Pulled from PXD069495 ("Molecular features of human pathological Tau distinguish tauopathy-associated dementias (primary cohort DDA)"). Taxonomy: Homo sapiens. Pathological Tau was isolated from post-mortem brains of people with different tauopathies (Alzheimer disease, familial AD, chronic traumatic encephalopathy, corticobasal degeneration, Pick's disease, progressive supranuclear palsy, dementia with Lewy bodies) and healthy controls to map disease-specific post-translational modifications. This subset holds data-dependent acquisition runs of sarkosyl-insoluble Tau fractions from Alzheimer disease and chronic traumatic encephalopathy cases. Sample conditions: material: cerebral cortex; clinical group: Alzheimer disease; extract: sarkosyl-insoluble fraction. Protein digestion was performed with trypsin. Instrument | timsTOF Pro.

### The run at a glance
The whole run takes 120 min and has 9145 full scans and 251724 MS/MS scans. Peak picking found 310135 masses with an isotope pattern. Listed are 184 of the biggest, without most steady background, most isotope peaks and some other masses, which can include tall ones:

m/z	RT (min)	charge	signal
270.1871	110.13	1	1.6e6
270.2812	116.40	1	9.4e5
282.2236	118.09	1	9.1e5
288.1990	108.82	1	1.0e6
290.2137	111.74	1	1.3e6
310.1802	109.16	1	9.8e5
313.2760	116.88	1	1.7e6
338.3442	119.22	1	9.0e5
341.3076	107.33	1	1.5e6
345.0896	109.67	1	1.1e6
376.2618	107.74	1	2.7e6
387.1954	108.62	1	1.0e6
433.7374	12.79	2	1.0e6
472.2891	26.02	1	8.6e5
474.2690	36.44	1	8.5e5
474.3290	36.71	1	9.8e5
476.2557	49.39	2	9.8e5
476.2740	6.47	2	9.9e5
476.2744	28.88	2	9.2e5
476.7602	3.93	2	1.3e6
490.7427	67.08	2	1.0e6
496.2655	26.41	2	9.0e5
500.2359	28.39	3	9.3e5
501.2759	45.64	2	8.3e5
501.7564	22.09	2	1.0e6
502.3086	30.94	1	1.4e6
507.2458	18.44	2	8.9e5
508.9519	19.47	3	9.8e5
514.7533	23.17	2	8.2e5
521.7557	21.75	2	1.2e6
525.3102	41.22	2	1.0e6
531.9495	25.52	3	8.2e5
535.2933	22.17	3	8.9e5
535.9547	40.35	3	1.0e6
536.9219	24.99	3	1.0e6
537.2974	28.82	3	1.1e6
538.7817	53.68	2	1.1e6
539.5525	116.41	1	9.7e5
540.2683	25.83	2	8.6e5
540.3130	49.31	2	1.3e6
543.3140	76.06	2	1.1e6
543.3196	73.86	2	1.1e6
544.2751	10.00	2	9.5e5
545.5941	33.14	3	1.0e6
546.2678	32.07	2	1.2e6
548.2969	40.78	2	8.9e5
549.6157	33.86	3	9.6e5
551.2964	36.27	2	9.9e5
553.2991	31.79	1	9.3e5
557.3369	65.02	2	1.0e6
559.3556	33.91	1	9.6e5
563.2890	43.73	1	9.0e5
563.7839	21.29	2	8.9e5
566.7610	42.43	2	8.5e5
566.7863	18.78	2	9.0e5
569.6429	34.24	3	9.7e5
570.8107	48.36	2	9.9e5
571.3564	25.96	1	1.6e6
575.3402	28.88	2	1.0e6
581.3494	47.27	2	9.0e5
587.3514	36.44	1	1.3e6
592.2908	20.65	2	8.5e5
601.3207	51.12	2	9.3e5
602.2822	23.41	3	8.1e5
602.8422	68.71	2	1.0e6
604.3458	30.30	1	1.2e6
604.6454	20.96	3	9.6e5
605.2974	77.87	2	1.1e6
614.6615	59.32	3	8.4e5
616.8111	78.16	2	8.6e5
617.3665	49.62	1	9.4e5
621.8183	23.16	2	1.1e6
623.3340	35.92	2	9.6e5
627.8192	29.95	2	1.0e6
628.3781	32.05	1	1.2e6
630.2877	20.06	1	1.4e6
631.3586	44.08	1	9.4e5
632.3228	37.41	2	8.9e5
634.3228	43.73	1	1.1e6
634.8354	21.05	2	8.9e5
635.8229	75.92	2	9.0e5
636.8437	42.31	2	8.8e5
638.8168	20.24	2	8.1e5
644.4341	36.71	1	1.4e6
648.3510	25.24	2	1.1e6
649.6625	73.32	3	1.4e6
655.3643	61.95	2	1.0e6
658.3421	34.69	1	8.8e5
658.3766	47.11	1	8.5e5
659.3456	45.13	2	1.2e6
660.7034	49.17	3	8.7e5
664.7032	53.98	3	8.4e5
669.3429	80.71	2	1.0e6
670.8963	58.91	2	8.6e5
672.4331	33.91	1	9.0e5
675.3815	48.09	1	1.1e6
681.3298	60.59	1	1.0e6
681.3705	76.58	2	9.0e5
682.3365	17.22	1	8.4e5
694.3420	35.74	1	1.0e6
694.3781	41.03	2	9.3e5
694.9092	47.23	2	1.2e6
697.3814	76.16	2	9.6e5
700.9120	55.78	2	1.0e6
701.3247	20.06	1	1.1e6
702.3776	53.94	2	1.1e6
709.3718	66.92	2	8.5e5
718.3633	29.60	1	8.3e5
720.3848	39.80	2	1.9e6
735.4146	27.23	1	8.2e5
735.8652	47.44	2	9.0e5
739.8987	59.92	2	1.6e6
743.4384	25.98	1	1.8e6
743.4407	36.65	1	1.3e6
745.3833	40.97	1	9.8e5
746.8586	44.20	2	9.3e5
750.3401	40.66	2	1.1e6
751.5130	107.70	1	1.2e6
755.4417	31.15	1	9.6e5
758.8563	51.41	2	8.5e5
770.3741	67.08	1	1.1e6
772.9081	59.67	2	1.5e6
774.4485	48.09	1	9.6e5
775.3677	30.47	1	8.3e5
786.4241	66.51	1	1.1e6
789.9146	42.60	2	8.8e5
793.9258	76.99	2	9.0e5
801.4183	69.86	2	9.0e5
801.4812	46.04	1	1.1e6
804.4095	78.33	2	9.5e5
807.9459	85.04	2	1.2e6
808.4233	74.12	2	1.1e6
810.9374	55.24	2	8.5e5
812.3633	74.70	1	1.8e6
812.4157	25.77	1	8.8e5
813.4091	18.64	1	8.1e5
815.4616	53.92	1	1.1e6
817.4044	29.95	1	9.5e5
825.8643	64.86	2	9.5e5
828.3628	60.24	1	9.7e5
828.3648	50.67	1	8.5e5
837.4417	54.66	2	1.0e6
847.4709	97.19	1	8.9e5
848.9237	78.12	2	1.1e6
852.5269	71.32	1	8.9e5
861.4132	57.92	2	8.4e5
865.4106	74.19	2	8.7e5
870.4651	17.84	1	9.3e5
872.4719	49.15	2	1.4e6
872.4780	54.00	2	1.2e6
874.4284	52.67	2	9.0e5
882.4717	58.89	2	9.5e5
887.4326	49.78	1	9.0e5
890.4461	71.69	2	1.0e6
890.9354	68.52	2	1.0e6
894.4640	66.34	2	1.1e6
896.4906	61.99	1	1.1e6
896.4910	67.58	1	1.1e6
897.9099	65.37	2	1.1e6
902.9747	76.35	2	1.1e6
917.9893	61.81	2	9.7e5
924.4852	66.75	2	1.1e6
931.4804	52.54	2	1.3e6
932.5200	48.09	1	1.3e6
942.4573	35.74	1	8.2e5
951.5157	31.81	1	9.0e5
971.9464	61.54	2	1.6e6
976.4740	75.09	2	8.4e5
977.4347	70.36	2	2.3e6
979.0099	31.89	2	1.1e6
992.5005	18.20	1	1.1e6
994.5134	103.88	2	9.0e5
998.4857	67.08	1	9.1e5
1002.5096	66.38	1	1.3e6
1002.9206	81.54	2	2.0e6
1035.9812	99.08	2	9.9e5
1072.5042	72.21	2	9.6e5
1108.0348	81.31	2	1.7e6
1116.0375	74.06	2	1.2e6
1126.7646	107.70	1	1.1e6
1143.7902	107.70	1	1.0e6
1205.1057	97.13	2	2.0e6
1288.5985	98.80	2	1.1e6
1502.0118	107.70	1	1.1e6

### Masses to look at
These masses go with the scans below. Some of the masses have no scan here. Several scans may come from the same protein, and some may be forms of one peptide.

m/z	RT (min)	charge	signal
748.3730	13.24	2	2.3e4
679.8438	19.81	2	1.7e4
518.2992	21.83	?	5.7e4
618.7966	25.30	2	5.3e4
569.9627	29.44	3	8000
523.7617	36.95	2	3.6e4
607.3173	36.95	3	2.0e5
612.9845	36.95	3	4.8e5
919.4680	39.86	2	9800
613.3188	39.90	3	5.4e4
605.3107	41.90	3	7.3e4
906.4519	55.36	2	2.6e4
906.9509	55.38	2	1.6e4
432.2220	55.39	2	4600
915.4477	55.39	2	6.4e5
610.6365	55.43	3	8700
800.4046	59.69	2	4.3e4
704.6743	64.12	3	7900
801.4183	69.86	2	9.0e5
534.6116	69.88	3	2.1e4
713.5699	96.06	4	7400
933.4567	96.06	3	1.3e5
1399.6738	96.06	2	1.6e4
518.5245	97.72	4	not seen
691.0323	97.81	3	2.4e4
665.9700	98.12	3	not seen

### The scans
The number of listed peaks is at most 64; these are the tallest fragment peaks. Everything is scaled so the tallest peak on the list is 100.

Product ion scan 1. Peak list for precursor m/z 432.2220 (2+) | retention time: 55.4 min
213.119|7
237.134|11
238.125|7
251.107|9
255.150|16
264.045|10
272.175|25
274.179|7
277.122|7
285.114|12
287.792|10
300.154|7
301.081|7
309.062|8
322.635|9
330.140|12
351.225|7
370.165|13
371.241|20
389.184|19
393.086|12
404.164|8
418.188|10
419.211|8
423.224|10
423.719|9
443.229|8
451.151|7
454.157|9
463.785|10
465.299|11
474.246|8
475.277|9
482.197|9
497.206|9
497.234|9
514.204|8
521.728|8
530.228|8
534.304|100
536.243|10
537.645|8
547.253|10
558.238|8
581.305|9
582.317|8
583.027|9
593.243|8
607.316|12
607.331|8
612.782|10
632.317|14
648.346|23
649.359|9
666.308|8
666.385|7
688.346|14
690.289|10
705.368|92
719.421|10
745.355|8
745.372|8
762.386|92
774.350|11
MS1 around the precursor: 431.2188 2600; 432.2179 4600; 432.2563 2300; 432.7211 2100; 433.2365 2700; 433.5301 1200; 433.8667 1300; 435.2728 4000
Peptide: TGGNYVPR
Certainty: 0.99
Lower-ranked matches: none close
Source protein: Tubulin beta-4A chain (TUBB4A, P04350)
Assignments: 272.175 -> y2 +PR, 371.241 -> y3 +V, 534.304 -> y4 +Y, 648.346 -> y5 +N, 705.368 -> y6 +G, 762.386 -> y7 +G, 330.140 -> b4, 688.346 -> y6-NH3, 745.355 -> y7-NH3

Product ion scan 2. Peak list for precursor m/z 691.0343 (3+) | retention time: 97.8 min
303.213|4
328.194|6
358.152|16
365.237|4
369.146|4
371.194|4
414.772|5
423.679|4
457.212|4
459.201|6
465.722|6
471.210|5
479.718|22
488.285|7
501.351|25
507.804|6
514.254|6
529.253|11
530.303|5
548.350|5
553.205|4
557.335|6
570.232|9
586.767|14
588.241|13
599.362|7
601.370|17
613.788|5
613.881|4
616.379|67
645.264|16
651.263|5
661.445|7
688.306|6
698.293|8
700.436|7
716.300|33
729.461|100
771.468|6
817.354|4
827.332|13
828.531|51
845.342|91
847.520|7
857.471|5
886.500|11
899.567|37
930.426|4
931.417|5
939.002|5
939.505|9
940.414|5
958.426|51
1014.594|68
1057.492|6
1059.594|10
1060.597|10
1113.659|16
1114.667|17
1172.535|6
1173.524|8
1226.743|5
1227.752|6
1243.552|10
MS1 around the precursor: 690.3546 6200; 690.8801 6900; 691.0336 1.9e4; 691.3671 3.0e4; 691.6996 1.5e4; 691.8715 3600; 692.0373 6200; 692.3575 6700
Peptide: GHYTEGAELVDAVLDVVRK
Certainty: 0.99
Lower-ranked matches: none close
Source protein: Tubulin beta-4A chain (TUBB4A, P04350) (or a close relative)
Assignments: 303.213 -> y2 +RK, 501.351 -> y4 +VV, 616.379 -> y5 +D, 729.461 -> y6 +L, 365.237 -> y6^2, 828.531 -> y7 +V, 414.772 -> y7^2, 899.567 -> y8 +A, 1014.594 -> y9 +D, 507.804 -> y9^2, 1113.659 -> y10 +V, 557.335 -> y10^2, 1226.743 -> y11 +L, 613.881 -> y11^2, 857.471 -> y16^2, 939.002 -> y17^2 +Y, 358.152 -> b3 +GHY, 459.201 -> b4 +T, 588.241 -> b5 +E, 645.264 -> b6 +G, 716.300 -> b7 +A, 845.342 -> b8 +E, 958.426 -> b9 +L, 479.718 -> b9^2, 1057.492 -> b10 +V, 529.253 -> b10^2, 1172.535 -> b11 +D, 586.767 -> b11^2, 1243.552 -> b12 +A, 570.232 -> b5-H2O, 698.293 -> b7-H2O, 827.332 -> b8-H2O, 940.414 -> b9-H2O, 688.306 -> a7, 930.426 -> a9, 371.194 -> internal-GAEL, 939.505 -> y17^2 iso1, 1114.667 -> y10 iso1, 1227.752 -> y11 iso1

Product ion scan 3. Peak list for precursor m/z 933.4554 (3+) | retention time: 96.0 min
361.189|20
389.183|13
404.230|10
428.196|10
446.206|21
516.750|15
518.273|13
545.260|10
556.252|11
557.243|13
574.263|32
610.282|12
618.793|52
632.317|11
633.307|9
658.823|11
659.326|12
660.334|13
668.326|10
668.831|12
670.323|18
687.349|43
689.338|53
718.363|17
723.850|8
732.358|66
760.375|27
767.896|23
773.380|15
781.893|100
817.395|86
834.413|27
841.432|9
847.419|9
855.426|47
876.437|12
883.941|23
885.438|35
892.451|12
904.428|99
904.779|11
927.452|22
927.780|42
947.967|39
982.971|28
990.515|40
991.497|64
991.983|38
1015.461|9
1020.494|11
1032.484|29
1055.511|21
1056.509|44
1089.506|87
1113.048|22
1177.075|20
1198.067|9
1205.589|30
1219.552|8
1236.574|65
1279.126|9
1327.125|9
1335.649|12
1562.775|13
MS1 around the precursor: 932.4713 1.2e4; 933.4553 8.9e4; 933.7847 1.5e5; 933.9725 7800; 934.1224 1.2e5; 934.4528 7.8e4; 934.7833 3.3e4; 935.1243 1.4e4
Peptide: SGPFGQIFRPDNFVFGQSGAGNNWAK
Certainty: 0.99
Lower-ranked matches: none close
Source protein: Tubulin beta-4A chain (TUBB4A, P04350) (or a close relative)
Assignments: 404.230 -> y3 +WAK, 518.273 -> y4 +N, 632.317 -> y5 +N, 689.338 -> y6 +G, 760.375 -> y7 +A, 817.395 -> y8 +G, 904.428 -> y9 +S, 1032.484 -> y10 +Q, 516.750 -> y10^2, 1089.506 -> y11 +G, 545.260 -> y11^2, 1236.574 -> y12 +F, 618.793 -> y12^2, 1335.649 -> y13 +V, 668.326 -> y13^2, 982.971 -> y18^2, 1056.509 -> y19^2 +F, 1113.048 -> y20^2 +I, 1177.075 -> y21^2 +Q, 1205.589 -> y22^2 +G, 1279.126 -> y23^2 +F, 885.438 -> y24^3 +P, 389.183 -> b4, 446.206 -> b5 +G, 574.263 -> b6 +Q, 687.349 -> b7 +I, 834.413 -> b8 +F, 990.515 -> b9 +R, 658.823 -> b12^2 +PDN, 732.358 -> b13^2 +F, 1562.775 -> b14 +V, 781.893 -> b14^2, 855.426 -> b15^2 +F, 883.941 -> b16^2 +G, 947.967 -> b17^2 +Q, 1055.511 -> b20^2 +SGA, 1198.067 -> b23^2 +GNN, 1015.461 -> y10-NH3, 1219.552 -> y12-NH3, 610.282 -> y12-NH3^2, 659.326 -> y13-H2O^2, 428.196 -> b5-H2O, 556.252 -> b6-H2O, 670.323 -> b7-NH3, 723.850 -> b13-NH3^2, 773.380 -> b14-NH3^2, 361.189 -> a4, 927.452 -> precursor-H2O^3, 927.780 -> precursor-NH3^3, 668.831 -> y13^2 iso1

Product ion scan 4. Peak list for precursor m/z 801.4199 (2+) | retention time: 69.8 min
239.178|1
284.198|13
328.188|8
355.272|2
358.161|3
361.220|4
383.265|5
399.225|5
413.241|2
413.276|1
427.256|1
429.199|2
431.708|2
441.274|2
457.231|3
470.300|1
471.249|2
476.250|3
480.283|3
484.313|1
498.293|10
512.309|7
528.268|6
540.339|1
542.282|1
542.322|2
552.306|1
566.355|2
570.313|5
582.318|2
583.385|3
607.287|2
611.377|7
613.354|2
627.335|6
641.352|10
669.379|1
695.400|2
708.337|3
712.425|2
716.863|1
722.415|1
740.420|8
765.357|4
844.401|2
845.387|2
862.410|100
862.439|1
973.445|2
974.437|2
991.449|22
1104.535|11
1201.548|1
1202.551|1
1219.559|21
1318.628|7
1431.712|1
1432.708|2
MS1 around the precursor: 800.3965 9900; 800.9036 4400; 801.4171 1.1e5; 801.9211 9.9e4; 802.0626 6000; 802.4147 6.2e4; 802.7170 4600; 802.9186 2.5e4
Peptide: AVLVDLEPGTMDSVR
Certainty: 0.99
Lower-ranked matches: none close
Source protein: Tubulin beta-4A chain (TUBB4A, P04350) (or a close relative)
Assignments: 361.220 -> y3 +SVR, 476.250 -> y4 +D, 607.287 -> y5 +M, 708.337 -> y6 +T, 765.357 -> y7 +G, 862.410 -> y8 +P, 431.708 -> y8^2, 991.449 -> y9 +E, 1104.535 -> y10 +L, 1219.559 -> y11 +D, 1318.628 -> y12 +V, 1431.712 -> y13 +L, 284.198 -> b3 +AVL, 383.265 -> b4 +V, 498.293 -> b5 +D, 611.377 -> b6 +L, 740.420 -> b7 +E, 844.401 -> y8-H2O, 845.387 -> y8-NH3, 973.445 -> y9-H2O, 1201.548 -> y11-H2O, 480.283 -> b5-H2O, 722.415 -> b7-H2O, 355.272 -> a4, 470.300 -> a5, 583.385 -> a6, 712.425 -> a7, 328.188 -> internal-LVD, 358.161 -> internal-DLE, 427.256 -> internal-VLVD, 441.274 -> internal-LVDL, 457.231 -> internal-VDLE, 1202.551 -> y11-H2O iso1, 1432.708 -> y13 iso1

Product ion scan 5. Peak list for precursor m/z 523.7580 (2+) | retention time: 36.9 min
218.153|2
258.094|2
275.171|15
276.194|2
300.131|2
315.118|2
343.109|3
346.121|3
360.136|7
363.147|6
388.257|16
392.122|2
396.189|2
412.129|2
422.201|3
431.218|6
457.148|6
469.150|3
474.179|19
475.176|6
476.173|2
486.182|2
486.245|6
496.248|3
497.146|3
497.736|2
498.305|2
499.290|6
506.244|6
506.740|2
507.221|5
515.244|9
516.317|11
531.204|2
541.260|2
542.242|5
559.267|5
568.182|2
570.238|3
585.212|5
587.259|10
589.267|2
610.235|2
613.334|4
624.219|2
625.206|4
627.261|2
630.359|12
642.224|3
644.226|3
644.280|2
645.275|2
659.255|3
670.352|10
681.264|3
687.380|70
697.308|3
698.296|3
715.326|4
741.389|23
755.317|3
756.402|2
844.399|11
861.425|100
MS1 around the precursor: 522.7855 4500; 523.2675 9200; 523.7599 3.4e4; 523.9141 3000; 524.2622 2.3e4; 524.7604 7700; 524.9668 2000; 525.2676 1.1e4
Peptide: GQC(pam)GNQIGAK
Certainty: 0.99
Lower-ranked matches: none close
Source protein: Tubulin beta-4A chain (TUBB4A, P04350) (or a close relative)
Assignments: 218.153 -> y2 +AK, 275.171 -> y3 +G, 388.257 -> y4 +I, 516.317 -> y5 +Q, 630.359 -> y6 +N, 687.380 -> y7 +G, 861.425 -> y8 +C(pam), 431.218 -> y8^2, 360.136 -> b3 +GQC(pam), 531.204 -> b5 +GN, 659.255 -> b6 +Q, 499.290 -> y5-NH3, 613.334 -> y6-NH3, 670.352 -> y7-NH3, 844.399 -> y8-NH3, 343.109 -> b3-NH3, 642.224 -> b6-NH3, 755.317 -> b7-NH3, 515.244 -> precursor-NH3^2, 300.131 -> internal-GNQ, 346.121 -> internal-C(pam)GN, 474.179 -> internal-QC(pam)GN

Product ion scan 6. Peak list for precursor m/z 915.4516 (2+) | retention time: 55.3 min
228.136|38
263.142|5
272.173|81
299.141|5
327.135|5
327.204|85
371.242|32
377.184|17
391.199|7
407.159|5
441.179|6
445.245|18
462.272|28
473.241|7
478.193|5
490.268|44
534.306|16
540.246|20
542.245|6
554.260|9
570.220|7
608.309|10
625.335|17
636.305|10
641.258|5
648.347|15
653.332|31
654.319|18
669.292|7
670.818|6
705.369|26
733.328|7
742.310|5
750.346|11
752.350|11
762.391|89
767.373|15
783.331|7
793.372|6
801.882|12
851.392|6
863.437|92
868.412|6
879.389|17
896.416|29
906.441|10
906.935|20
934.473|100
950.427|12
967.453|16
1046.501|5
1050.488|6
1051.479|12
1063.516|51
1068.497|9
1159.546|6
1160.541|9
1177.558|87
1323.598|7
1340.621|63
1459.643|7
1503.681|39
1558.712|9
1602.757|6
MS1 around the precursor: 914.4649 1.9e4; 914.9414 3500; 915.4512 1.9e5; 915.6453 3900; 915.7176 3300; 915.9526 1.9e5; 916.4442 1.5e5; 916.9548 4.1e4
Against scan 1, this peptide measures about 966.46 Da heavier. Recurring here: that scan's y2, y3, y4, y5, y6 and y7.
Peptide: INVYYNEATGGNYVPR
Certainty: 0.99
Lower-ranked matches: none close
Source protein: Tubulin beta-4A chain (TUBB4A, P04350)
Assignments: 272.173 -> y2 +PR, 371.242 -> y3 +V, 534.306 -> y4 +Y, 648.347 -> y5 +N, 705.369 -> y6 +G, 762.391 -> y7 +G, 863.437 -> y8 +T, 934.473 -> y9 +A, 1063.516 -> y10 +E, 1177.558 -> y11 +N, 1340.621 -> y12 +Y, 670.818 -> y12^2, 1503.681 -> y13 +Y, 752.350 -> y13^2, 1602.757 -> y14 +V, 801.882 -> y14^2, 228.136 -> b2 +IN, 327.204 -> b3 +V, 490.268 -> b4 +Y, 653.332 -> b5 +Y, 767.373 -> b6 +N, 896.416 -> b7 +E, 967.453 -> b8 +A, 1068.497 -> b9 +T, 1459.643 -> b13, 1558.712 -> b14 +V, 1046.501 -> y10-NH3, 1159.546 -> y11-H2O, 1160.541 -> y11-NH3, 1323.598 -> y12-NH3, 793.372 -> y14-NH3^2, 473.241 -> b4-NH3, 636.305 -> b5-NH3, 750.346 -> b6-NH3, 879.389 -> b7-NH3, 950.427 -> b8-NH3, 1050.488 -> b9-H2O, 1051.479 -> b9-NH3, 462.272 -> a4, 625.335 -> a5, 906.441 -> precursor-H2O^2, 906.935 -> precursor-NH3^2, 263.142 -> internal-VY, 299.141 -> internal-YY-CO, 327.135 -> internal-YY, 377.184 -> internal-NVY, 407.159 -> internal-YNE, 441.179 -> internal-YYN, 478.193 -> internal-YNEA, 540.246 -> internal-NVYY, 570.220 -> internal-YYNE

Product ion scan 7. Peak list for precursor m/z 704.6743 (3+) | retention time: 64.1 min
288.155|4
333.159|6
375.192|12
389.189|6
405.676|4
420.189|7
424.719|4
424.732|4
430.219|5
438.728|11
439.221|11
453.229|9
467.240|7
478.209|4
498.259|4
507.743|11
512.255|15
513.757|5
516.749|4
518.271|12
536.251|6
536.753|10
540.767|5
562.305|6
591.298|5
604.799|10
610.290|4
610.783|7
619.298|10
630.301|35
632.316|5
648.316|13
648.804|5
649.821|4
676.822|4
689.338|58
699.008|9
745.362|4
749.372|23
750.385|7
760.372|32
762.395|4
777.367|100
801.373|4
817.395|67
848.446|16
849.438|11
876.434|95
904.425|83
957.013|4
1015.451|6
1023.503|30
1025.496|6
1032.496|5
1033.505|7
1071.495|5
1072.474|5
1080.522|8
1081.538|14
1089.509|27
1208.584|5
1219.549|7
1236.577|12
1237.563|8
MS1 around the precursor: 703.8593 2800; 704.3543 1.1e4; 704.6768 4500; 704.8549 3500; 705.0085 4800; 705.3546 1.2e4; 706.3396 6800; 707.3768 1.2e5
Relative to scan 3, this peptide measures about 686.34 Da lighter. The peaks in common include scan 3's y6, y7, y8, y9, y10, y10^2, y11 and y12. Moved by the same mass, divided by the ion's charge: that scan's b13^2 to 389.189 (b6^2 here), b14 to 876.434 (b7 here), b14^2 to 438.728 (b7^2 here), b15^2 to 512.255 (b8^2 here), b16^2 to 540.767 (b9^2 here).
Peptide: FRPDNFVFGQSGAGNNWAK
Certainty: 0.99
Lower-ranked matches: none close
Source protein: Tubulin beta-4A chain (TUBB4A, P04350) (or a close relative)
Assignments: 518.271 -> y4, 632.316 -> y5 +N, 689.338 -> y6 +G, 760.372 -> y7 +A, 817.395 -> y8 +G, 904.425 -> y9 +S, 1032.496 -> y10 +Q, 516.749 -> y10^2, 1089.509 -> y11 +G, 1236.577 -> y12 +F, 630.301 -> b5, 777.367 -> b6 +F, 389.189 -> b6^2, 876.434 -> b7 +V, 438.728 -> b7^2, 1023.503 -> b8 +F, 512.255 -> b8^2, 1080.522 -> b9 +G, 540.767 -> b9^2, 1208.584 -> b10 +Q, 604.799 -> b10^2, 648.316 -> b11^2 +S, 676.822 -> b12^2 +G, 1015.451 -> y10-NH3, 507.743 -> y10-H2O^2, 1071.495 -> y11-H2O, 1072.474 -> y11-NH3, 536.251 -> y11-H2O^2, 1219.549 -> y12-NH3, 749.372 -> a6, 848.446 -> a7, 420.189 -> internal-FGQS

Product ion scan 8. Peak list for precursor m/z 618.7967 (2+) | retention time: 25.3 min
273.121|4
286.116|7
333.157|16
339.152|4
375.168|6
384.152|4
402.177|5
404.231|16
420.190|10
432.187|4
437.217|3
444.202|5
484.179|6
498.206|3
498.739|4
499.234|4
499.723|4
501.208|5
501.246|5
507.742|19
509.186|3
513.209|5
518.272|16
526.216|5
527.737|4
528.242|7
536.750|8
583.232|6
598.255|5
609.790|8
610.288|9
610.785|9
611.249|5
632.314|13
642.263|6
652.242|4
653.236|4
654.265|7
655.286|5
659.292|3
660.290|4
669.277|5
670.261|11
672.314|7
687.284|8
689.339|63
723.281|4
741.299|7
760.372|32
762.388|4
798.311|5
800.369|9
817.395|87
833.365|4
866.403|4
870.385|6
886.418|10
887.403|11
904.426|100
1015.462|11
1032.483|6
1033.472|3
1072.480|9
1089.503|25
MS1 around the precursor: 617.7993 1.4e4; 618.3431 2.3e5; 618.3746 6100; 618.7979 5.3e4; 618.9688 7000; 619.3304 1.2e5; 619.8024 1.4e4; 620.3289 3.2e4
Relative to scan 7, this peptide measures about 875.42 Da lighter. Shared peaks include that scan's y4, y5, y6, y7, y8, y9, y10 and y11. Shifted by that mass: scan 7's b10 to 333.157 (b3 here).
Peptide: FGQSGAGNNWAK
Certainty: 0.99
Lower-ranked matches: none close
Source protein: Tubulin beta-4A chain (TUBB4A, P04350) (or a close relative)
Assignments: 404.231 -> y3 +WAK, 518.272 -> y4 +N, 632.314 -> y5 +N, 689.339 -> y6 +G, 760.372 -> y7 +A, 817.395 -> y8 +G, 904.426 -> y9 +S, 1032.483 -> y10 +Q, 1089.503 -> y11 +G, 333.157 -> b3 +FGQ, 420.190 -> b4 +S, 833.365 -> b9, 501.246 -> y4-NH3, 672.314 -> y6-NH3, 800.369 -> y8-NH3, 886.418 -> y9-H2O, 887.403 -> y9-NH3, 444.202 -> y9-NH3^2, 1015.462 -> y10-NH3, 507.742 -> y10-H2O^2, 536.750 -> y11-NH3^2, 402.177 -> b4-H2O, 609.790 -> precursor-H2O^2, 610.288 -> precursor-NH3^2, 273.121 -> internal-GQS, 286.116 -> internal-GNN, 610.785 -> precursor-NH3^2 iso1

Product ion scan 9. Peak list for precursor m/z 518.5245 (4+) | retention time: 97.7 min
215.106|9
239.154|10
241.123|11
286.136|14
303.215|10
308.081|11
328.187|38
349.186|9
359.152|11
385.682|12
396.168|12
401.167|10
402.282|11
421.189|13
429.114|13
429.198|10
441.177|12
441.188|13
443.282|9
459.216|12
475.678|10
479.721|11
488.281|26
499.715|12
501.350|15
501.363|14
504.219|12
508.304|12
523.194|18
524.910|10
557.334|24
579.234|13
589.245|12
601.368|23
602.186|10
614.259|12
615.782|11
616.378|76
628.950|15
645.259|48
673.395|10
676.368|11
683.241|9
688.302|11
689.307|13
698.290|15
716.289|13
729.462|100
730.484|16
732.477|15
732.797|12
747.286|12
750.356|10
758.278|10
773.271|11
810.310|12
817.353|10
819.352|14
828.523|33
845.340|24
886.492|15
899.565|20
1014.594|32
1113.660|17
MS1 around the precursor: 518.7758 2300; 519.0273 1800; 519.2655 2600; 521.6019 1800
The same neutral mass as scan 2, in a different charge state and at about the same time. Shared peaks include that scan's y4, y5, y6, y7, y8, y9, y10 and y10^2.
Peptide: GHYTEGAELVDAVLDVVRK
Certainty: 0.99
Lower-ranked matches: none close
Source protein: Tubulin beta-4A chain (TUBB4A, P04350) (or a close relative)
Assignments: 303.215 -> y2 +RK, 402.282 -> y3 +V, 501.350 -> y4 +V, 616.378 -> y5 +D, 729.462 -> y6 +L, 828.523 -> y7 +V, 899.565 -> y8 +A, 1014.594 -> y9 +D, 1113.660 -> y10 +V, 557.334 -> y10^2, 645.259 -> b6, 845.340 -> b8 +AE, 479.721 -> b9^2 +L, 441.188 -> b4-H2O, 698.290 -> b7-H2O, 328.187 -> internal-LVD

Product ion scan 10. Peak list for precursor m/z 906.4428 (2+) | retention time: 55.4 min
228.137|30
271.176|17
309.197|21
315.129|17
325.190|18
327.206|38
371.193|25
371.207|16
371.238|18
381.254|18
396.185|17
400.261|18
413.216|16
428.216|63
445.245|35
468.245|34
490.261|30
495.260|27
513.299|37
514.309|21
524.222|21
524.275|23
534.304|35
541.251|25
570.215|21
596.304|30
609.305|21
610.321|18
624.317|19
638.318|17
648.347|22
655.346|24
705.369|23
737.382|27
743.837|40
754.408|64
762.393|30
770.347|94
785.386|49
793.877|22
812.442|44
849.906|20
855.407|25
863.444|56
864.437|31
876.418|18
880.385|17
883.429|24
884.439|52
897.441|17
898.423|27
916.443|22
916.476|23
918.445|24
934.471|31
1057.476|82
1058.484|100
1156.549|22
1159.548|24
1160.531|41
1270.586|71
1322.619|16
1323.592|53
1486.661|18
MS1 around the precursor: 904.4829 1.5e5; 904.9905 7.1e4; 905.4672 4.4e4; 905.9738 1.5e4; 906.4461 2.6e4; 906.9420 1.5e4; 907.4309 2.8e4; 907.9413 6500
Compared with scan 6, this peptide measures about 18.02 Da lighter. Shared peaks include scan 6's b4, y3, y4, y5, y6, y7, y8 and y9. Moved by the same mass: scan 6's y11 to 1159.548, y12 to 1322.619.
Peptide: INVYYNE(-h2o)ATGGNYVPR
Certainty: 0.85
Lower-ranked matches: none close
Source protein: Tubulin beta-4A chain (TUBB4A, P04350)
Assignments: 371.238 -> y3 +VPR, 534.304 -> y4 +Y, 648.347 -> y5 +N, 705.369 -> y6 +G, 762.393 -> y7 +G, 863.444 -> y8 +T, 934.471 -> y9 +A, 1159.548 -> y11 +NE(-h2o), 1322.619 -> y12 +Y, 849.906 -> y15^2 +NVY, 228.137 -> b2 +IN, 327.206 -> b3 +V, 490.261 -> b4 +Y, 916.476 -> y9-H2O, 309.197 -> b3-H2O, 897.441 -> precursor-H2O^2

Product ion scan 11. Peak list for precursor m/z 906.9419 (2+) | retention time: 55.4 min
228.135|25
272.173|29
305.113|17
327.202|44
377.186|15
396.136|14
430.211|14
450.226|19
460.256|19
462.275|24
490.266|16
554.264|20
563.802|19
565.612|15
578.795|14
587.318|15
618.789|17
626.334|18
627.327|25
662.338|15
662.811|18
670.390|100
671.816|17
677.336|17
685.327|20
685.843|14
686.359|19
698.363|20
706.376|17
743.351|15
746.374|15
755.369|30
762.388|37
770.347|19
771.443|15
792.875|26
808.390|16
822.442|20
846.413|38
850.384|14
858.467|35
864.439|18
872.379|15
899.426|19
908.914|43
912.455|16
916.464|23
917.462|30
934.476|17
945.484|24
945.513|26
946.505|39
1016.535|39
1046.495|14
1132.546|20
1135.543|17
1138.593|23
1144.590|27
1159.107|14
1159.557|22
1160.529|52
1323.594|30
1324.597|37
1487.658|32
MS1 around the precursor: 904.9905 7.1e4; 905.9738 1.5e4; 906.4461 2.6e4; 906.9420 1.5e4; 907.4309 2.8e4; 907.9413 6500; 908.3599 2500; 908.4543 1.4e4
Peptide: no reliable match

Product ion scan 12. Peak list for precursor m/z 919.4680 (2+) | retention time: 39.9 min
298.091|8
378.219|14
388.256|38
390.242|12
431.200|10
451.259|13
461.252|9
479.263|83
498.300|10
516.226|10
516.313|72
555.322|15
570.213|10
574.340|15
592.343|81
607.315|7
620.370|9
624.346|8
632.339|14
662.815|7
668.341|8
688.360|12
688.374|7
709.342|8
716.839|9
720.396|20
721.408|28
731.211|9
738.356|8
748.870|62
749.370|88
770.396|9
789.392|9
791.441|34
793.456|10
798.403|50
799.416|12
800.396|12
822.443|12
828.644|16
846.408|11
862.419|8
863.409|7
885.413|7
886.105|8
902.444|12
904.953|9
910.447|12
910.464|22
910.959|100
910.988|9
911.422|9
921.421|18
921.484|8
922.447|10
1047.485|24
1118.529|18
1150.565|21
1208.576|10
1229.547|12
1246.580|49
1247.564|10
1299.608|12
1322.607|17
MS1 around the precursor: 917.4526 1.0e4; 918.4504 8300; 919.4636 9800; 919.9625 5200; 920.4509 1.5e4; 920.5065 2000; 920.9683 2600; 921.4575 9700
Peptide: EIVHIQAGQC(pam)GN(deam)QIGAK
Certainty: 0.50
Lower-ranked matches: EIVHLQAGQC(pam)GN(deam)QIGAK [0.50]
Source protein: Tubulin beta-4A chain (TUBB4A, P04350) (or a close relative)
Assignments (top candidate): 388.256 -> y4, 516.313 -> y5 +Q, 688.360 -> y7 +GN(deam), 862.419 -> y8 +C(pam), 1047.485 -> y10 +GQ, 1118.529 -> y11 +A, 1246.580 -> y12 +Q, 748.870 -> y14^2 +HI, 798.403 -> y15^2 +V, 479.263 -> b4, 592.343 -> b5 +I, 720.396 -> b6 +Q, 791.441 -> b7 +A, 1150.565 -> b10 +GQC(pam), 1322.607 -> b12 +GN(deam), 846.408 -> b16^2, 1229.547 -> y12-NH3, 461.252 -> b4-H2O, 574.340 -> b5-H2O, 716.839 -> b13-H2O^2, 910.464 -> precursor-H2O^2, 910.959 -> precursor-NH3^2, 749.370 -> y14^2 iso1

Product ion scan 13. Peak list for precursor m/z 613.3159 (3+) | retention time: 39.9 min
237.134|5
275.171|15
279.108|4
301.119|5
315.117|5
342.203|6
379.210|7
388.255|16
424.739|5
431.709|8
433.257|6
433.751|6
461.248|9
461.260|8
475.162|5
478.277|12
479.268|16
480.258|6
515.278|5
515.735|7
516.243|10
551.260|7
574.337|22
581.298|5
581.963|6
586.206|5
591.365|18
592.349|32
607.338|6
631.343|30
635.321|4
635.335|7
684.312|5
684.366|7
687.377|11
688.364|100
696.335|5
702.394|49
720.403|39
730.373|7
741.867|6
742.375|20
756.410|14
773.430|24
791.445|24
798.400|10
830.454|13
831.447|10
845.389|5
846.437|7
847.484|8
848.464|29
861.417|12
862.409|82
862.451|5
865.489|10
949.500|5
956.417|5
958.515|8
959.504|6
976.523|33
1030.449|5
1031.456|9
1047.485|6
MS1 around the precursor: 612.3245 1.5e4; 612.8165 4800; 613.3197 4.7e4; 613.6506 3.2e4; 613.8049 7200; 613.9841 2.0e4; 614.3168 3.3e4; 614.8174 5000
Peptide: EIVHIQAGQC(pam)GN(deam)QIGAK
Certainty: 0.55
Lower-ranked matches: EIVHIQAGQC(pam)GNQ(deam)IGAK [0.20]; EIVHLQAGQC(pam)GNQ(deam)IGAK [0.20]
Source protein: Tubulin beta-4A chain (TUBB4A, P04350) (or a close relative)
Assignments (top candidate): 275.171 -> y3 +GAK, 388.255 -> y4 +I, 631.343 -> y6 +N(deam)Q, 688.364 -> y7 +G, 862.409 -> y8 +C(pam), 431.709 -> y8^2, 1047.485 -> y10 +GQ, 798.400 -> y15^2, 342.203 -> b3 +EIV, 479.268 -> b4 +H, 592.349 -> b5 +I, 720.403 -> b6 +Q, 791.445 -> b7 +A, 848.464 -> b8 +G, 424.739 -> b8^2, 976.523 -> b9 +Q, 845.389 -> y8-NH3, 1030.449 -> y10-NH3, 515.735 -> y10-NH3^2, 551.260 -> y11-NH3^2, 846.437 -> y16-NH3^2, 461.248 -> b4-H2O, 574.337 -> b5-H2O, 702.394 -> b6-H2O, 773.430 -> b7-H2O, 830.454 -> b8-H2O, 831.447 -> b8-NH3, 958.515 -> b9-H2O, 959.504 -> b9-NH3, 480.258 -> b9-NH3^2, 237.134 -> internal-VH, 379.210 -> internal-HIQ, 475.162 -> internal-QC(pam)GN(deam), 478.277 -> internal-VHIQ

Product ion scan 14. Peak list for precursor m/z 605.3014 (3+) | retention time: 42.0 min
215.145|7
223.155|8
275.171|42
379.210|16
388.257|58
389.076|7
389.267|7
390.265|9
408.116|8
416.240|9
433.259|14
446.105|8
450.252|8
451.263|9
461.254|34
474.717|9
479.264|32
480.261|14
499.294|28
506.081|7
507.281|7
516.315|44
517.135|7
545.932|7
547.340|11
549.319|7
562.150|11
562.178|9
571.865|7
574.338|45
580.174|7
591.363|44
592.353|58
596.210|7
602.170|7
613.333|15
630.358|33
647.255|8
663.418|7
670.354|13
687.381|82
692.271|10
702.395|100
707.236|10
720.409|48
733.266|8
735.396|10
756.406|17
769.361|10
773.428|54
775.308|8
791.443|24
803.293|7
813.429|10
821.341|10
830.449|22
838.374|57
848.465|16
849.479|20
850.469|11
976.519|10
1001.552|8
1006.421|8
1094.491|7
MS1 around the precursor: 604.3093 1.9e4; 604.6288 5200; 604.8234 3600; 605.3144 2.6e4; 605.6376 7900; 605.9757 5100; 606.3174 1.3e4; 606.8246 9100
Peptide: EIVHIQAGQC(triox)GNQIGAK
Certainty: 0.45
Lower-ranked matches: EIVHLQAGQC(triox)GNQIGAK [0.45]
Source protein: Tubulin beta-4A chain (TUBB4A, P04350) (or a close relative)
Assignments (top candidate): 275.171 -> y3 +GAK, 388.257 -> y4 +I, 516.315 -> y5 +Q, 630.358 -> y6 +N, 687.381 -> y7 +G, 838.374 -> y8 +C(triox), 1094.491 -> y11 +AGQ, 479.264 -> b4, 592.353 -> b5 +I, 720.409 -> b6 +Q, 791.443 -> b7 +A, 848.465 -> b8 +G, 976.519 -> b9 +Q, 499.294 -> y5-NH3, 613.333 -> y6-NH3, 670.354 -> y7-NH3, 821.341 -> y8-NH3, 1006.421 -> y10-NH3, 461.254 -> b4-H2O, 574.338 -> b5-H2O, 702.395 -> b6-H2O, 773.428 -> b7-H2O, 830.449 -> b8-H2O, 379.210 -> internal-HIQ

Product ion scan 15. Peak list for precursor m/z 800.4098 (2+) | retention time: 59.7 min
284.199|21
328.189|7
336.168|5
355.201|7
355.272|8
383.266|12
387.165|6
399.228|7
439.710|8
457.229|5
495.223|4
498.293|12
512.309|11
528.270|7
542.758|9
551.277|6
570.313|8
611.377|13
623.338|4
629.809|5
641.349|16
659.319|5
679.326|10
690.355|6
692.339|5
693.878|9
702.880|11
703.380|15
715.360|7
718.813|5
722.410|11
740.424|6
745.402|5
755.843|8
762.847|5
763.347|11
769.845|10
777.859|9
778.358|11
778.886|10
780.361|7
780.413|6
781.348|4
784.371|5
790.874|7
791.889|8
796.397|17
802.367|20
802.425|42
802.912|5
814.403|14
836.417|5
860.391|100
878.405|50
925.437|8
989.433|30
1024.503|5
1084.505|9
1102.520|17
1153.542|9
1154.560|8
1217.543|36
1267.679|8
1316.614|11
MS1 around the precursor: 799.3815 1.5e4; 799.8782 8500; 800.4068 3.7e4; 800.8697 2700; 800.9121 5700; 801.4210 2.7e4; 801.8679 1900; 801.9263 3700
Peptide: none found

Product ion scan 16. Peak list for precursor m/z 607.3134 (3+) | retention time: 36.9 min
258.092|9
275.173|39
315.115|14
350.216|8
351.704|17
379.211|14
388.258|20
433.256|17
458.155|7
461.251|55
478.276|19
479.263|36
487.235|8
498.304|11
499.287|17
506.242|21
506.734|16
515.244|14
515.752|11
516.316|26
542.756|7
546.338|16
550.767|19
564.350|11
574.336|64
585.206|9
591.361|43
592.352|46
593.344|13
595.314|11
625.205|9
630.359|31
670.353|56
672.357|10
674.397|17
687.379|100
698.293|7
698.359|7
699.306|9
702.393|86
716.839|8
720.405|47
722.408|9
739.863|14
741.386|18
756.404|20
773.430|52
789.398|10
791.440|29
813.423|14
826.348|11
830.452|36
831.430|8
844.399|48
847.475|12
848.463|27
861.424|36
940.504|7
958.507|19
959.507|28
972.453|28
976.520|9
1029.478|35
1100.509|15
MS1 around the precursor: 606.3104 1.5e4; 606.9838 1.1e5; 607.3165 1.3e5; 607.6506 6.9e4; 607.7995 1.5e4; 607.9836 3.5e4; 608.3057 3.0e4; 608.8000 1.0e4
Peptide: none found

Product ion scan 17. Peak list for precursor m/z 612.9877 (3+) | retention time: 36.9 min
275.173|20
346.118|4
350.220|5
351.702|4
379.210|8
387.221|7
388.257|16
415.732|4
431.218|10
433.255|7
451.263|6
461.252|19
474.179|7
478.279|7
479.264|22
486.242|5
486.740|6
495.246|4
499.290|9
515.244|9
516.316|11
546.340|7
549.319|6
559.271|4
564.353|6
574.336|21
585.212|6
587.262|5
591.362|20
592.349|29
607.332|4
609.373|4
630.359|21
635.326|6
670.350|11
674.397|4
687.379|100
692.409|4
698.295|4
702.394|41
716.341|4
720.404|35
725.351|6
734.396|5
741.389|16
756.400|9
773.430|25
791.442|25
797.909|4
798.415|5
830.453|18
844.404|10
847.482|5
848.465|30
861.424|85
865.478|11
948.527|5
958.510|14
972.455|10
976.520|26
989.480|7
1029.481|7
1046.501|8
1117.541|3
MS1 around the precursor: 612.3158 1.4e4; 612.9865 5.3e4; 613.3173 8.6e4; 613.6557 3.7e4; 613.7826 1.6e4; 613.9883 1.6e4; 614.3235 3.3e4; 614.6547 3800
Peptide: EIVHIQAGQC(pam)GNQIGAK
Certainty: 0.50
Lower-ranked matches: EIVHLQAGQC(pam)GNQIGAK [0.50]
Source protein: Tubulin beta-4A chain (TUBB4A, P04350) (or a close relative)
Assignments (top candidate): 275.173 -> y3 +GAK, 388.257 -> y4 +I, 516.316 -> y5 +Q, 630.359 -> y6 +N, 687.379 -> y7 +G, 861.424 -> y8 +C(pam), 431.218 -> y8^2, 989.480 -> y9 +Q, 495.246 -> y9^2, 1046.501 -> y10 +G, 1117.541 -> y11 +A, 559.271 -> y11^2, 797.909 -> y15^2, 479.264 -> b4, 592.349 -> b5 +I, 720.404 -> b6 +Q, 791.442 -> b7 +A, 848.465 -> b8 +G, 976.520 -> b9 +Q, 725.351 -> b13^2, 499.290 -> y5-NH3, 670.350 -> y7-NH3, 844.404 -> y8-NH3, 972.455 -> y9-NH3, 486.740 -> y9-NH3^2, 1029.481 -> y10-NH3, 515.244 -> y10-NH3^2, 461.252 -> b4-H2O, 574.336 -> b5-H2O, 702.394 -> b6-H2O, 351.702 -> b6-H2O^2, 773.430 -> b7-H2O, 387.221 -> b7-H2O^2, 830.453 -> b8-H2O, 415.732 -> b8-H2O^2, 958.510 -> b9-H2O, 716.341 -> b13-H2O^2, 564.353 -> a5, 692.409 -> a6, 948.527 -> a9, 346.118 -> internal-C(pam)GN, 350.220 -> internal-IVH, 379.210 -> internal-HIQ, 474.179 -> internal-QC(pam)GN, 478.279 -> internal-VHIQ, 798.415 -> y15^2 iso1

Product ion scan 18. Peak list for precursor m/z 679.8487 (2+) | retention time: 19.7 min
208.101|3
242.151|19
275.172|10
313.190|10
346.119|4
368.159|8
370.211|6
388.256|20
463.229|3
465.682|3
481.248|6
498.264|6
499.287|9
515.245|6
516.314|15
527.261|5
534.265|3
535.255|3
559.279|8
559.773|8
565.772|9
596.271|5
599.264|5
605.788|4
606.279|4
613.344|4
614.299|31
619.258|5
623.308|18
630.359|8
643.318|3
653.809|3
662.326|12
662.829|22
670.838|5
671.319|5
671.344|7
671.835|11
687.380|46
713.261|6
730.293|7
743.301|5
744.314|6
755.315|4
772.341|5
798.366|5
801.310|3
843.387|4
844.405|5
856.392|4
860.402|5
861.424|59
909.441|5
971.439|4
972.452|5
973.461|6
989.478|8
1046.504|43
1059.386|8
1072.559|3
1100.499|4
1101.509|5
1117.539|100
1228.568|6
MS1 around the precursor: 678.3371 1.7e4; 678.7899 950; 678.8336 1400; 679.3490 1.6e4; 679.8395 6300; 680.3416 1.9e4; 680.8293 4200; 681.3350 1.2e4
Peptide: IQAGQC(pam)GNQIGAK
Certainty: 0.50
Lower-ranked matches: LQAGQC(pam)GNQIGAK [0.50]
Source protein: Tubulin beta-4A chain (TUBB4A, P04350) (or a close relative)
Assignments (top candidate): 275.172 -> y3 +GAK, 388.256 -> y4 +I, 516.314 -> y5 +Q, 630.359 -> y6 +N, 687.380 -> y7 +G, 861.424 -> y8 +C(pam), 989.478 -> y9 +Q, 1046.504 -> y10 +G, 1117.539 -> y11 +A, 559.279 -> y11^2, 623.308 -> y12^2 +Q, 242.151 -> b2 +IQ, 313.190 -> b3 +A, 370.211 -> b4 +G, 498.264 -> b5 +Q, 843.387 -> b8 +C(pam)GN, 971.439 -> b9 +Q, 499.287 -> y5-NH3, 844.405 -> y8-NH3, 972.452 -> y9-NH3, 515.245 -> y10-NH3^2, 1100.499 -> y11-NH3, 1228.568 -> y12-NH3, 481.248 -> b5-NH3, 670.838 -> precursor-H2O^2, 671.344 -> precursor-NH3^2, 346.119 -> internal-C(pam)GN, 973.461 -> y9-NH3 iso1, 1101.509 -> y11-NH3 iso1

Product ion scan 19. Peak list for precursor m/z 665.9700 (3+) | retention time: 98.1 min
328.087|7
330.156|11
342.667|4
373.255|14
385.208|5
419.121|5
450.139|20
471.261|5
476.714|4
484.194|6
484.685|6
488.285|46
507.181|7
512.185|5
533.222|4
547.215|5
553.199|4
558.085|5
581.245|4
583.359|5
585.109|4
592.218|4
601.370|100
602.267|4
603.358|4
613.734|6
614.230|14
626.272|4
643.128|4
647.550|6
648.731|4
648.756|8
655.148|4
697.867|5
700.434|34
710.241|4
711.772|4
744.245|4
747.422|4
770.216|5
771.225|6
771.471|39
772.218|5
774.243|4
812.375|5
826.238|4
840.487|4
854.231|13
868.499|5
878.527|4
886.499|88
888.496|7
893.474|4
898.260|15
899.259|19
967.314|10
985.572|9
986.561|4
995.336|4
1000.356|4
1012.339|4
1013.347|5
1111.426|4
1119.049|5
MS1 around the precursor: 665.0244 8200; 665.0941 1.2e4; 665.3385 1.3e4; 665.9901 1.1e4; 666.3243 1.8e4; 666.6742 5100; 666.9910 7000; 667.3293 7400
Peptide: GHYTEGAELVDAVLDVVR with an iron(III) ion in place of three protons (+52.911 Da) (unlocalised)
Certainty: 0.40
Lower-ranked matches: none close
Source protein: Tubulin beta-4A chain (TUBB4A, P04350) (or a close relative), if the peptide is right
Assignments: 373.255 -> y3 +VVR, 488.285 -> y4 +D, 601.370 -> y5 +L, 700.434 -> y6 +V, 771.471 -> y7 +A, 886.499 -> y8 +D, 985.572 -> y9 +V, 898.260 -> b8, 648.731 -> b12^2, 471.261 -> y4-NH3, 583.359 -> y5-H2O, 868.499 -> y8-H2O, 330.156 -> a3, 385.208 -> internal-VDAV

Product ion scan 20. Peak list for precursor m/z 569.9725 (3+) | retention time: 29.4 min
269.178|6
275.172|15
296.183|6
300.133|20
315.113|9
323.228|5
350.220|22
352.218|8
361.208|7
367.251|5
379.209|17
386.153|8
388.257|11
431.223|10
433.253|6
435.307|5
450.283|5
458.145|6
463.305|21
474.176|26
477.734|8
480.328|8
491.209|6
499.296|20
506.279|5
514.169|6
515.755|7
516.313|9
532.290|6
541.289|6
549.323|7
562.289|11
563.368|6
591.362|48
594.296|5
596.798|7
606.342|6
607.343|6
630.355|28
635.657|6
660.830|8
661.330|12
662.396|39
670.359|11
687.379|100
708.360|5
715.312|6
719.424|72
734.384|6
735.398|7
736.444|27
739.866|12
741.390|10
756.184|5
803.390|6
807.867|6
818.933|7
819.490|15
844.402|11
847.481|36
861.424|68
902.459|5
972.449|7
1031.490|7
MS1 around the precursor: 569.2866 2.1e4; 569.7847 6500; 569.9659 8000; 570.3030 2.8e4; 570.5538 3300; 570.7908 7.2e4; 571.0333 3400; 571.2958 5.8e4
Peptide: IVHIQAGQC(pam)GNQIGAK
Certainty: 0.50
Lower-ranked matches: IVHLQAGQC(pam)GNQIGAK [0.50]
Source protein: Tubulin beta-4A chain (TUBB4A, P04350) (or a close relative)
Assignments (top candidate): 275.172 -> y3 +GAK, 388.257 -> y4 +I, 516.313 -> y5 +Q, 630.355 -> y6 +N, 687.379 -> y7 +G, 861.424 -> y8 +C(pam), 431.223 -> y8^2, 350.220 -> b3 +IVH, 463.305 -> b4 +I, 591.362 -> b5 +Q, 296.183 -> b5^2, 662.396 -> b6 +A, 719.424 -> b7 +G, 847.481 -> b8 +Q, 596.798 -> b11^2 +C(pam)GN, 660.830 -> b12^2 +Q, 499.296 -> y5-NH3, 670.359 -> y7-NH3, 844.402 -> y8-NH3, 972.449 -> y9-NH3, 739.866 -> y14-NH3^2, 708.360 -> b13-H2O^2, 435.307 -> a4, 563.368 -> a5, 819.490 -> a8, 379.209 -> internal-HIQ, 474.176 -> internal-QC(pam)GN, 661.330 -> b12^2 iso1

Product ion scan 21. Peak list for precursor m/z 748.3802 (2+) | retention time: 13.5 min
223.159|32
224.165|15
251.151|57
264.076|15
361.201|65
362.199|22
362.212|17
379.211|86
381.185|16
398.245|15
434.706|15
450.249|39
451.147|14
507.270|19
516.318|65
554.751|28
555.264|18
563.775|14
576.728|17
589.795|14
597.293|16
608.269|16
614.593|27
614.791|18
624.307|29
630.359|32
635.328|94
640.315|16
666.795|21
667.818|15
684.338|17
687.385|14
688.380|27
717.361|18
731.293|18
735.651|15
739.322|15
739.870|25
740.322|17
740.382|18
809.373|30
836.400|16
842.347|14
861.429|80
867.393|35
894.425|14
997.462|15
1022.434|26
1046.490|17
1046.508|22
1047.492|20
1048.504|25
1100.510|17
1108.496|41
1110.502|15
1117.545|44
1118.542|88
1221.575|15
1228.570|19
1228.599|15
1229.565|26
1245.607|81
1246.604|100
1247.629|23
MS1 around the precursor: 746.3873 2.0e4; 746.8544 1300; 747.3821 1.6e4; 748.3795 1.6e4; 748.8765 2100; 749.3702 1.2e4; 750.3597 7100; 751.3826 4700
Peptide: HIQAGQC(pam)GNQIGAK
Certainty: 0.50
Lower-ranked matches: HLQAGQC(pam)GNQIGAK [0.50]
Source protein: Tubulin beta-4A chain (TUBB4A, P04350) (or a close relative)
Assignments (top candidate): 516.318 -> y5, 630.359 -> y6 +N, 687.385 -> y7 +G, 861.429 -> y8 +C(pam), 1046.508 -> y10 +GQ, 1117.545 -> y11 +A, 1245.607 -> y12 +Q, 251.151 -> b2 +HI, 379.211 -> b3 +Q, 450.249 -> b4 +A, 507.270 -> b5 +G, 635.328 -> b6 +Q, 809.373 -> b7 +C(pam), 1108.496 -> b10 +GNQ, 554.751 -> b10^2, 1221.575 -> b11 +I, 1100.510 -> y11-NH3, 1228.570 -> y12-NH3, 614.791 -> y12-NH3^2, 361.201 -> b3-H2O, 223.159 -> a2, 739.870 -> precursor-NH3^2, 1229.565 -> y12-NH3 iso1, 1246.604 -> y12 iso1

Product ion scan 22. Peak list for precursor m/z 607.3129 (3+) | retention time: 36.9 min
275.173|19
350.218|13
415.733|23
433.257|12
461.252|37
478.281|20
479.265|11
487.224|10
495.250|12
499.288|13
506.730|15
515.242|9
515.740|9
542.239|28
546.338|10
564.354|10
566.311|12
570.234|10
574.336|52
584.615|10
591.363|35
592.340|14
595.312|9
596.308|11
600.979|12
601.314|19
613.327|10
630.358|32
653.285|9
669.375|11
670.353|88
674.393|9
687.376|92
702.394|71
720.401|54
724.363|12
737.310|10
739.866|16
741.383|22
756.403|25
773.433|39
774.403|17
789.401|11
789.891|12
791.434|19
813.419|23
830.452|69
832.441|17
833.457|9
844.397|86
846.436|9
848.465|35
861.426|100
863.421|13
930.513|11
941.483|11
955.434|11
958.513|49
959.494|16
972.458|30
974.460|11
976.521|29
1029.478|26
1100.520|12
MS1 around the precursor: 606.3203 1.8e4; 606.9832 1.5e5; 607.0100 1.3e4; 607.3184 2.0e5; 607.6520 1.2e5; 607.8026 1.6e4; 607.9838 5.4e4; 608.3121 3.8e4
Peptide: EIVHIQAGQ(-nh3)C(pam)GNQIGAK
Certainty: 0.35
Lower-ranked matches: EIVHLQAGQ(-nh3)C(pam)GNQIGAK [0.35]
Source protein: Tubulin beta-4A chain (TUBB4A, P04350) (or a close relative), if the peptide is right
Assignments (top candidate): 275.173 -> y3 +GAK, 630.358 -> y6 +NQI, 687.376 -> y7 +G, 861.426 -> y8 +C(pam), 972.458 -> y9 +Q(-nh3), 1029.478 -> y10 +G, 515.242 -> y10^2, 1100.520 -> y11 +A, 739.866 -> y14^2 +HIQ, 789.401 -> y15^2 +V, 479.265 -> b4, 592.340 -> b5 +I, 720.401 -> b6 +Q, 791.434 -> b7 +A, 848.465 -> b8 +G, 959.494 -> b9 +Q(-nh3), 499.288 -> y5-NH3, 613.327 -> y6-NH3, 670.353 -> y7-NH3, 844.397 -> y8-NH3, 955.434 -> y9-NH3, 506.730 -> y10-NH3^2, 542.239 -> y11-NH3^2, 461.252 -> b4-H2O, 574.336 -> b5-H2O, 702.394 -> b6-H2O, 773.433 -> b7-H2O, 774.403 -> b7-NH3, 830.452 -> b8-H2O, 415.733 -> b8-H2O^2, 941.483 -> b9-H2O, 564.354 -> a5, 601.314 -> precursor-H2O^3, 350.218 -> internal-IVH, 478.281 -> internal-VHIQ, 515.740 -> y10^2 iso1

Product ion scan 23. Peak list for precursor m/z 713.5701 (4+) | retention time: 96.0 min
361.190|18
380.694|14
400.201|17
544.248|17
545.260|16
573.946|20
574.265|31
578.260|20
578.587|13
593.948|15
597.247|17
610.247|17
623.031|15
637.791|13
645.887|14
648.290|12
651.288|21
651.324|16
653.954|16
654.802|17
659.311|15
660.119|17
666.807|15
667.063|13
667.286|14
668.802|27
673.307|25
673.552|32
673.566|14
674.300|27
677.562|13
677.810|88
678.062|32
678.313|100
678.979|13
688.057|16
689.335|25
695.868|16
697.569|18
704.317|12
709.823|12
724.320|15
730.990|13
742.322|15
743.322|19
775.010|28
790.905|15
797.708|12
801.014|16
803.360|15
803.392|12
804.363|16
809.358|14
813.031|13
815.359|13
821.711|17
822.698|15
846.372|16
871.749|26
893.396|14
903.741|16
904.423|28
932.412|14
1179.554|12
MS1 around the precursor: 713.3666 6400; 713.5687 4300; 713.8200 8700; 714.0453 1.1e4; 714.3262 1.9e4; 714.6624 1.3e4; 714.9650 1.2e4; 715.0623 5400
Peptide: SGPFGQIFRPDNFVFGQSGAGNNWAK with an iron(III) ion in place of three protons (+52.911 Da); the site is not settled
Certainty: 0.40
Lower-ranked matches: none close
Source protein: Tubulin beta-4A chain (TUBB4A, P04350) (or a close relative), if the peptide is right
Assignments: 689.335 -> y6, 380.694 -> y7^2 +A, 904.423 -> y9 +SG, 545.260 -> y11^2 +GQ, 821.711 -> y22^3, 677.562 -> y24^4 +PF, 574.265 -> b6, 659.311 -> y13-H2O^2

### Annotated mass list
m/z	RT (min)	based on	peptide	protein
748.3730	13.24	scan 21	HIQAGQC(pam)GNQIGAK (I or L uncertain)	TUBB4A (or a close relative)
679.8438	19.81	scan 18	IQAGQC(pam)GNQIGAK (I or L uncertain)	TUBB4A (or a close relative)
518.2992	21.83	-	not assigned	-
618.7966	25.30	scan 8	FGQSGAGNNWAK	TUBB4A (or a close relative)
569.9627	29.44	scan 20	IVHIQAGQC(pam)GNQIGAK (I or L uncertain)	TUBB4A (or a close relative)
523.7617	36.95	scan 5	GQC(pam)GNQIGAK	TUBB4A (or a close relative)
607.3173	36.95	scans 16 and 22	EIVHIQAGQ(-nh3)C(pam)GNQIGAK (only a guess)	TUBB4A (or a close relative), if the peptide is right
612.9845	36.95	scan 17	EIVHIQAGQC(pam)GNQIGAK (I or L uncertain)	TUBB4A (or a close relative)
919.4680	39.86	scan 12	EIVHIQAGQC(pam)GN(deam)QIGAK (I or L uncertain)	TUBB4A (or a close relative)
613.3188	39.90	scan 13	EIVHIQAGQC(pam)GN(deam)QIGAK (site uncertain)	TUBB4A (or a close relative)
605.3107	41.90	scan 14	EIVHIQAGQC(triox)GNQIGAK (I or L uncertain)	TUBB4A (or a close relative)
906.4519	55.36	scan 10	INVYYNE(-h2o)ATGGNYVPR	TUBB4A
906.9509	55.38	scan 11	not assigned	-
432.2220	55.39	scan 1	TGGNYVPR	TUBB4A
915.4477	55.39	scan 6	INVYYNEATGGNYVPR	TUBB4A
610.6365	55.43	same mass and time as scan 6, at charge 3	INVYYNEATGGNYVPR	TUBB4A
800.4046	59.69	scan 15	not assigned	-
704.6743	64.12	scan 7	FRPDNFVFGQSGAGNNWAK	TUBB4A (or a close relative)
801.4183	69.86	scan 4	AVLVDLEPGTMDSVR	TUBB4A (or a close relative)
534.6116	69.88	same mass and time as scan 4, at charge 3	AVLVDLEPGTMDSVR	TUBB4A (or a close relative)
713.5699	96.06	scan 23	SGPFGQIFRPDNFVFGQSGAGNNWAK with an iron(III) ion in place of three protons (+52.911 Da) (unlocalised) (only a guess)	TUBB4A (or a close relative), if the peptide is right
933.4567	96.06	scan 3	SGPFGQIFRPDNFVFGQSGAGNNWAK	TUBB4A (or a close relative)
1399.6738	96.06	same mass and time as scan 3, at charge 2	SGPFGQIFRPDNFVFGQSGAGNNWAK	TUBB4A (or a close relative)
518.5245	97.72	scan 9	GHYTEGAELVDAVLDVVRK	TUBB4A (or a close relative)
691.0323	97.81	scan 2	GHYTEGAELVDAVLDVVRK	TUBB4A (or a close relative)
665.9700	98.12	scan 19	GHYTEGAELVDAVLDVVR with an iron(III) ion in place of three protons (+52.911 Da) (unlocalised) (only a guess)	TUBB4A (or a close relative), if the peptide is right

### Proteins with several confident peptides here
- Scans 1, 2, 3, 4, 5, 6, 7, 8, 9, 10, 12, 13, 14, 17, 18, 20 and 21: 12 peptides of Tubulin beta-4A chain (TUBB4A, P04350). These scans cover residues 3-19 and 47-122 of its 444 residues. 10 of the peptides could also come from a close relative. Scans 19, 22 and 23 may belong here too.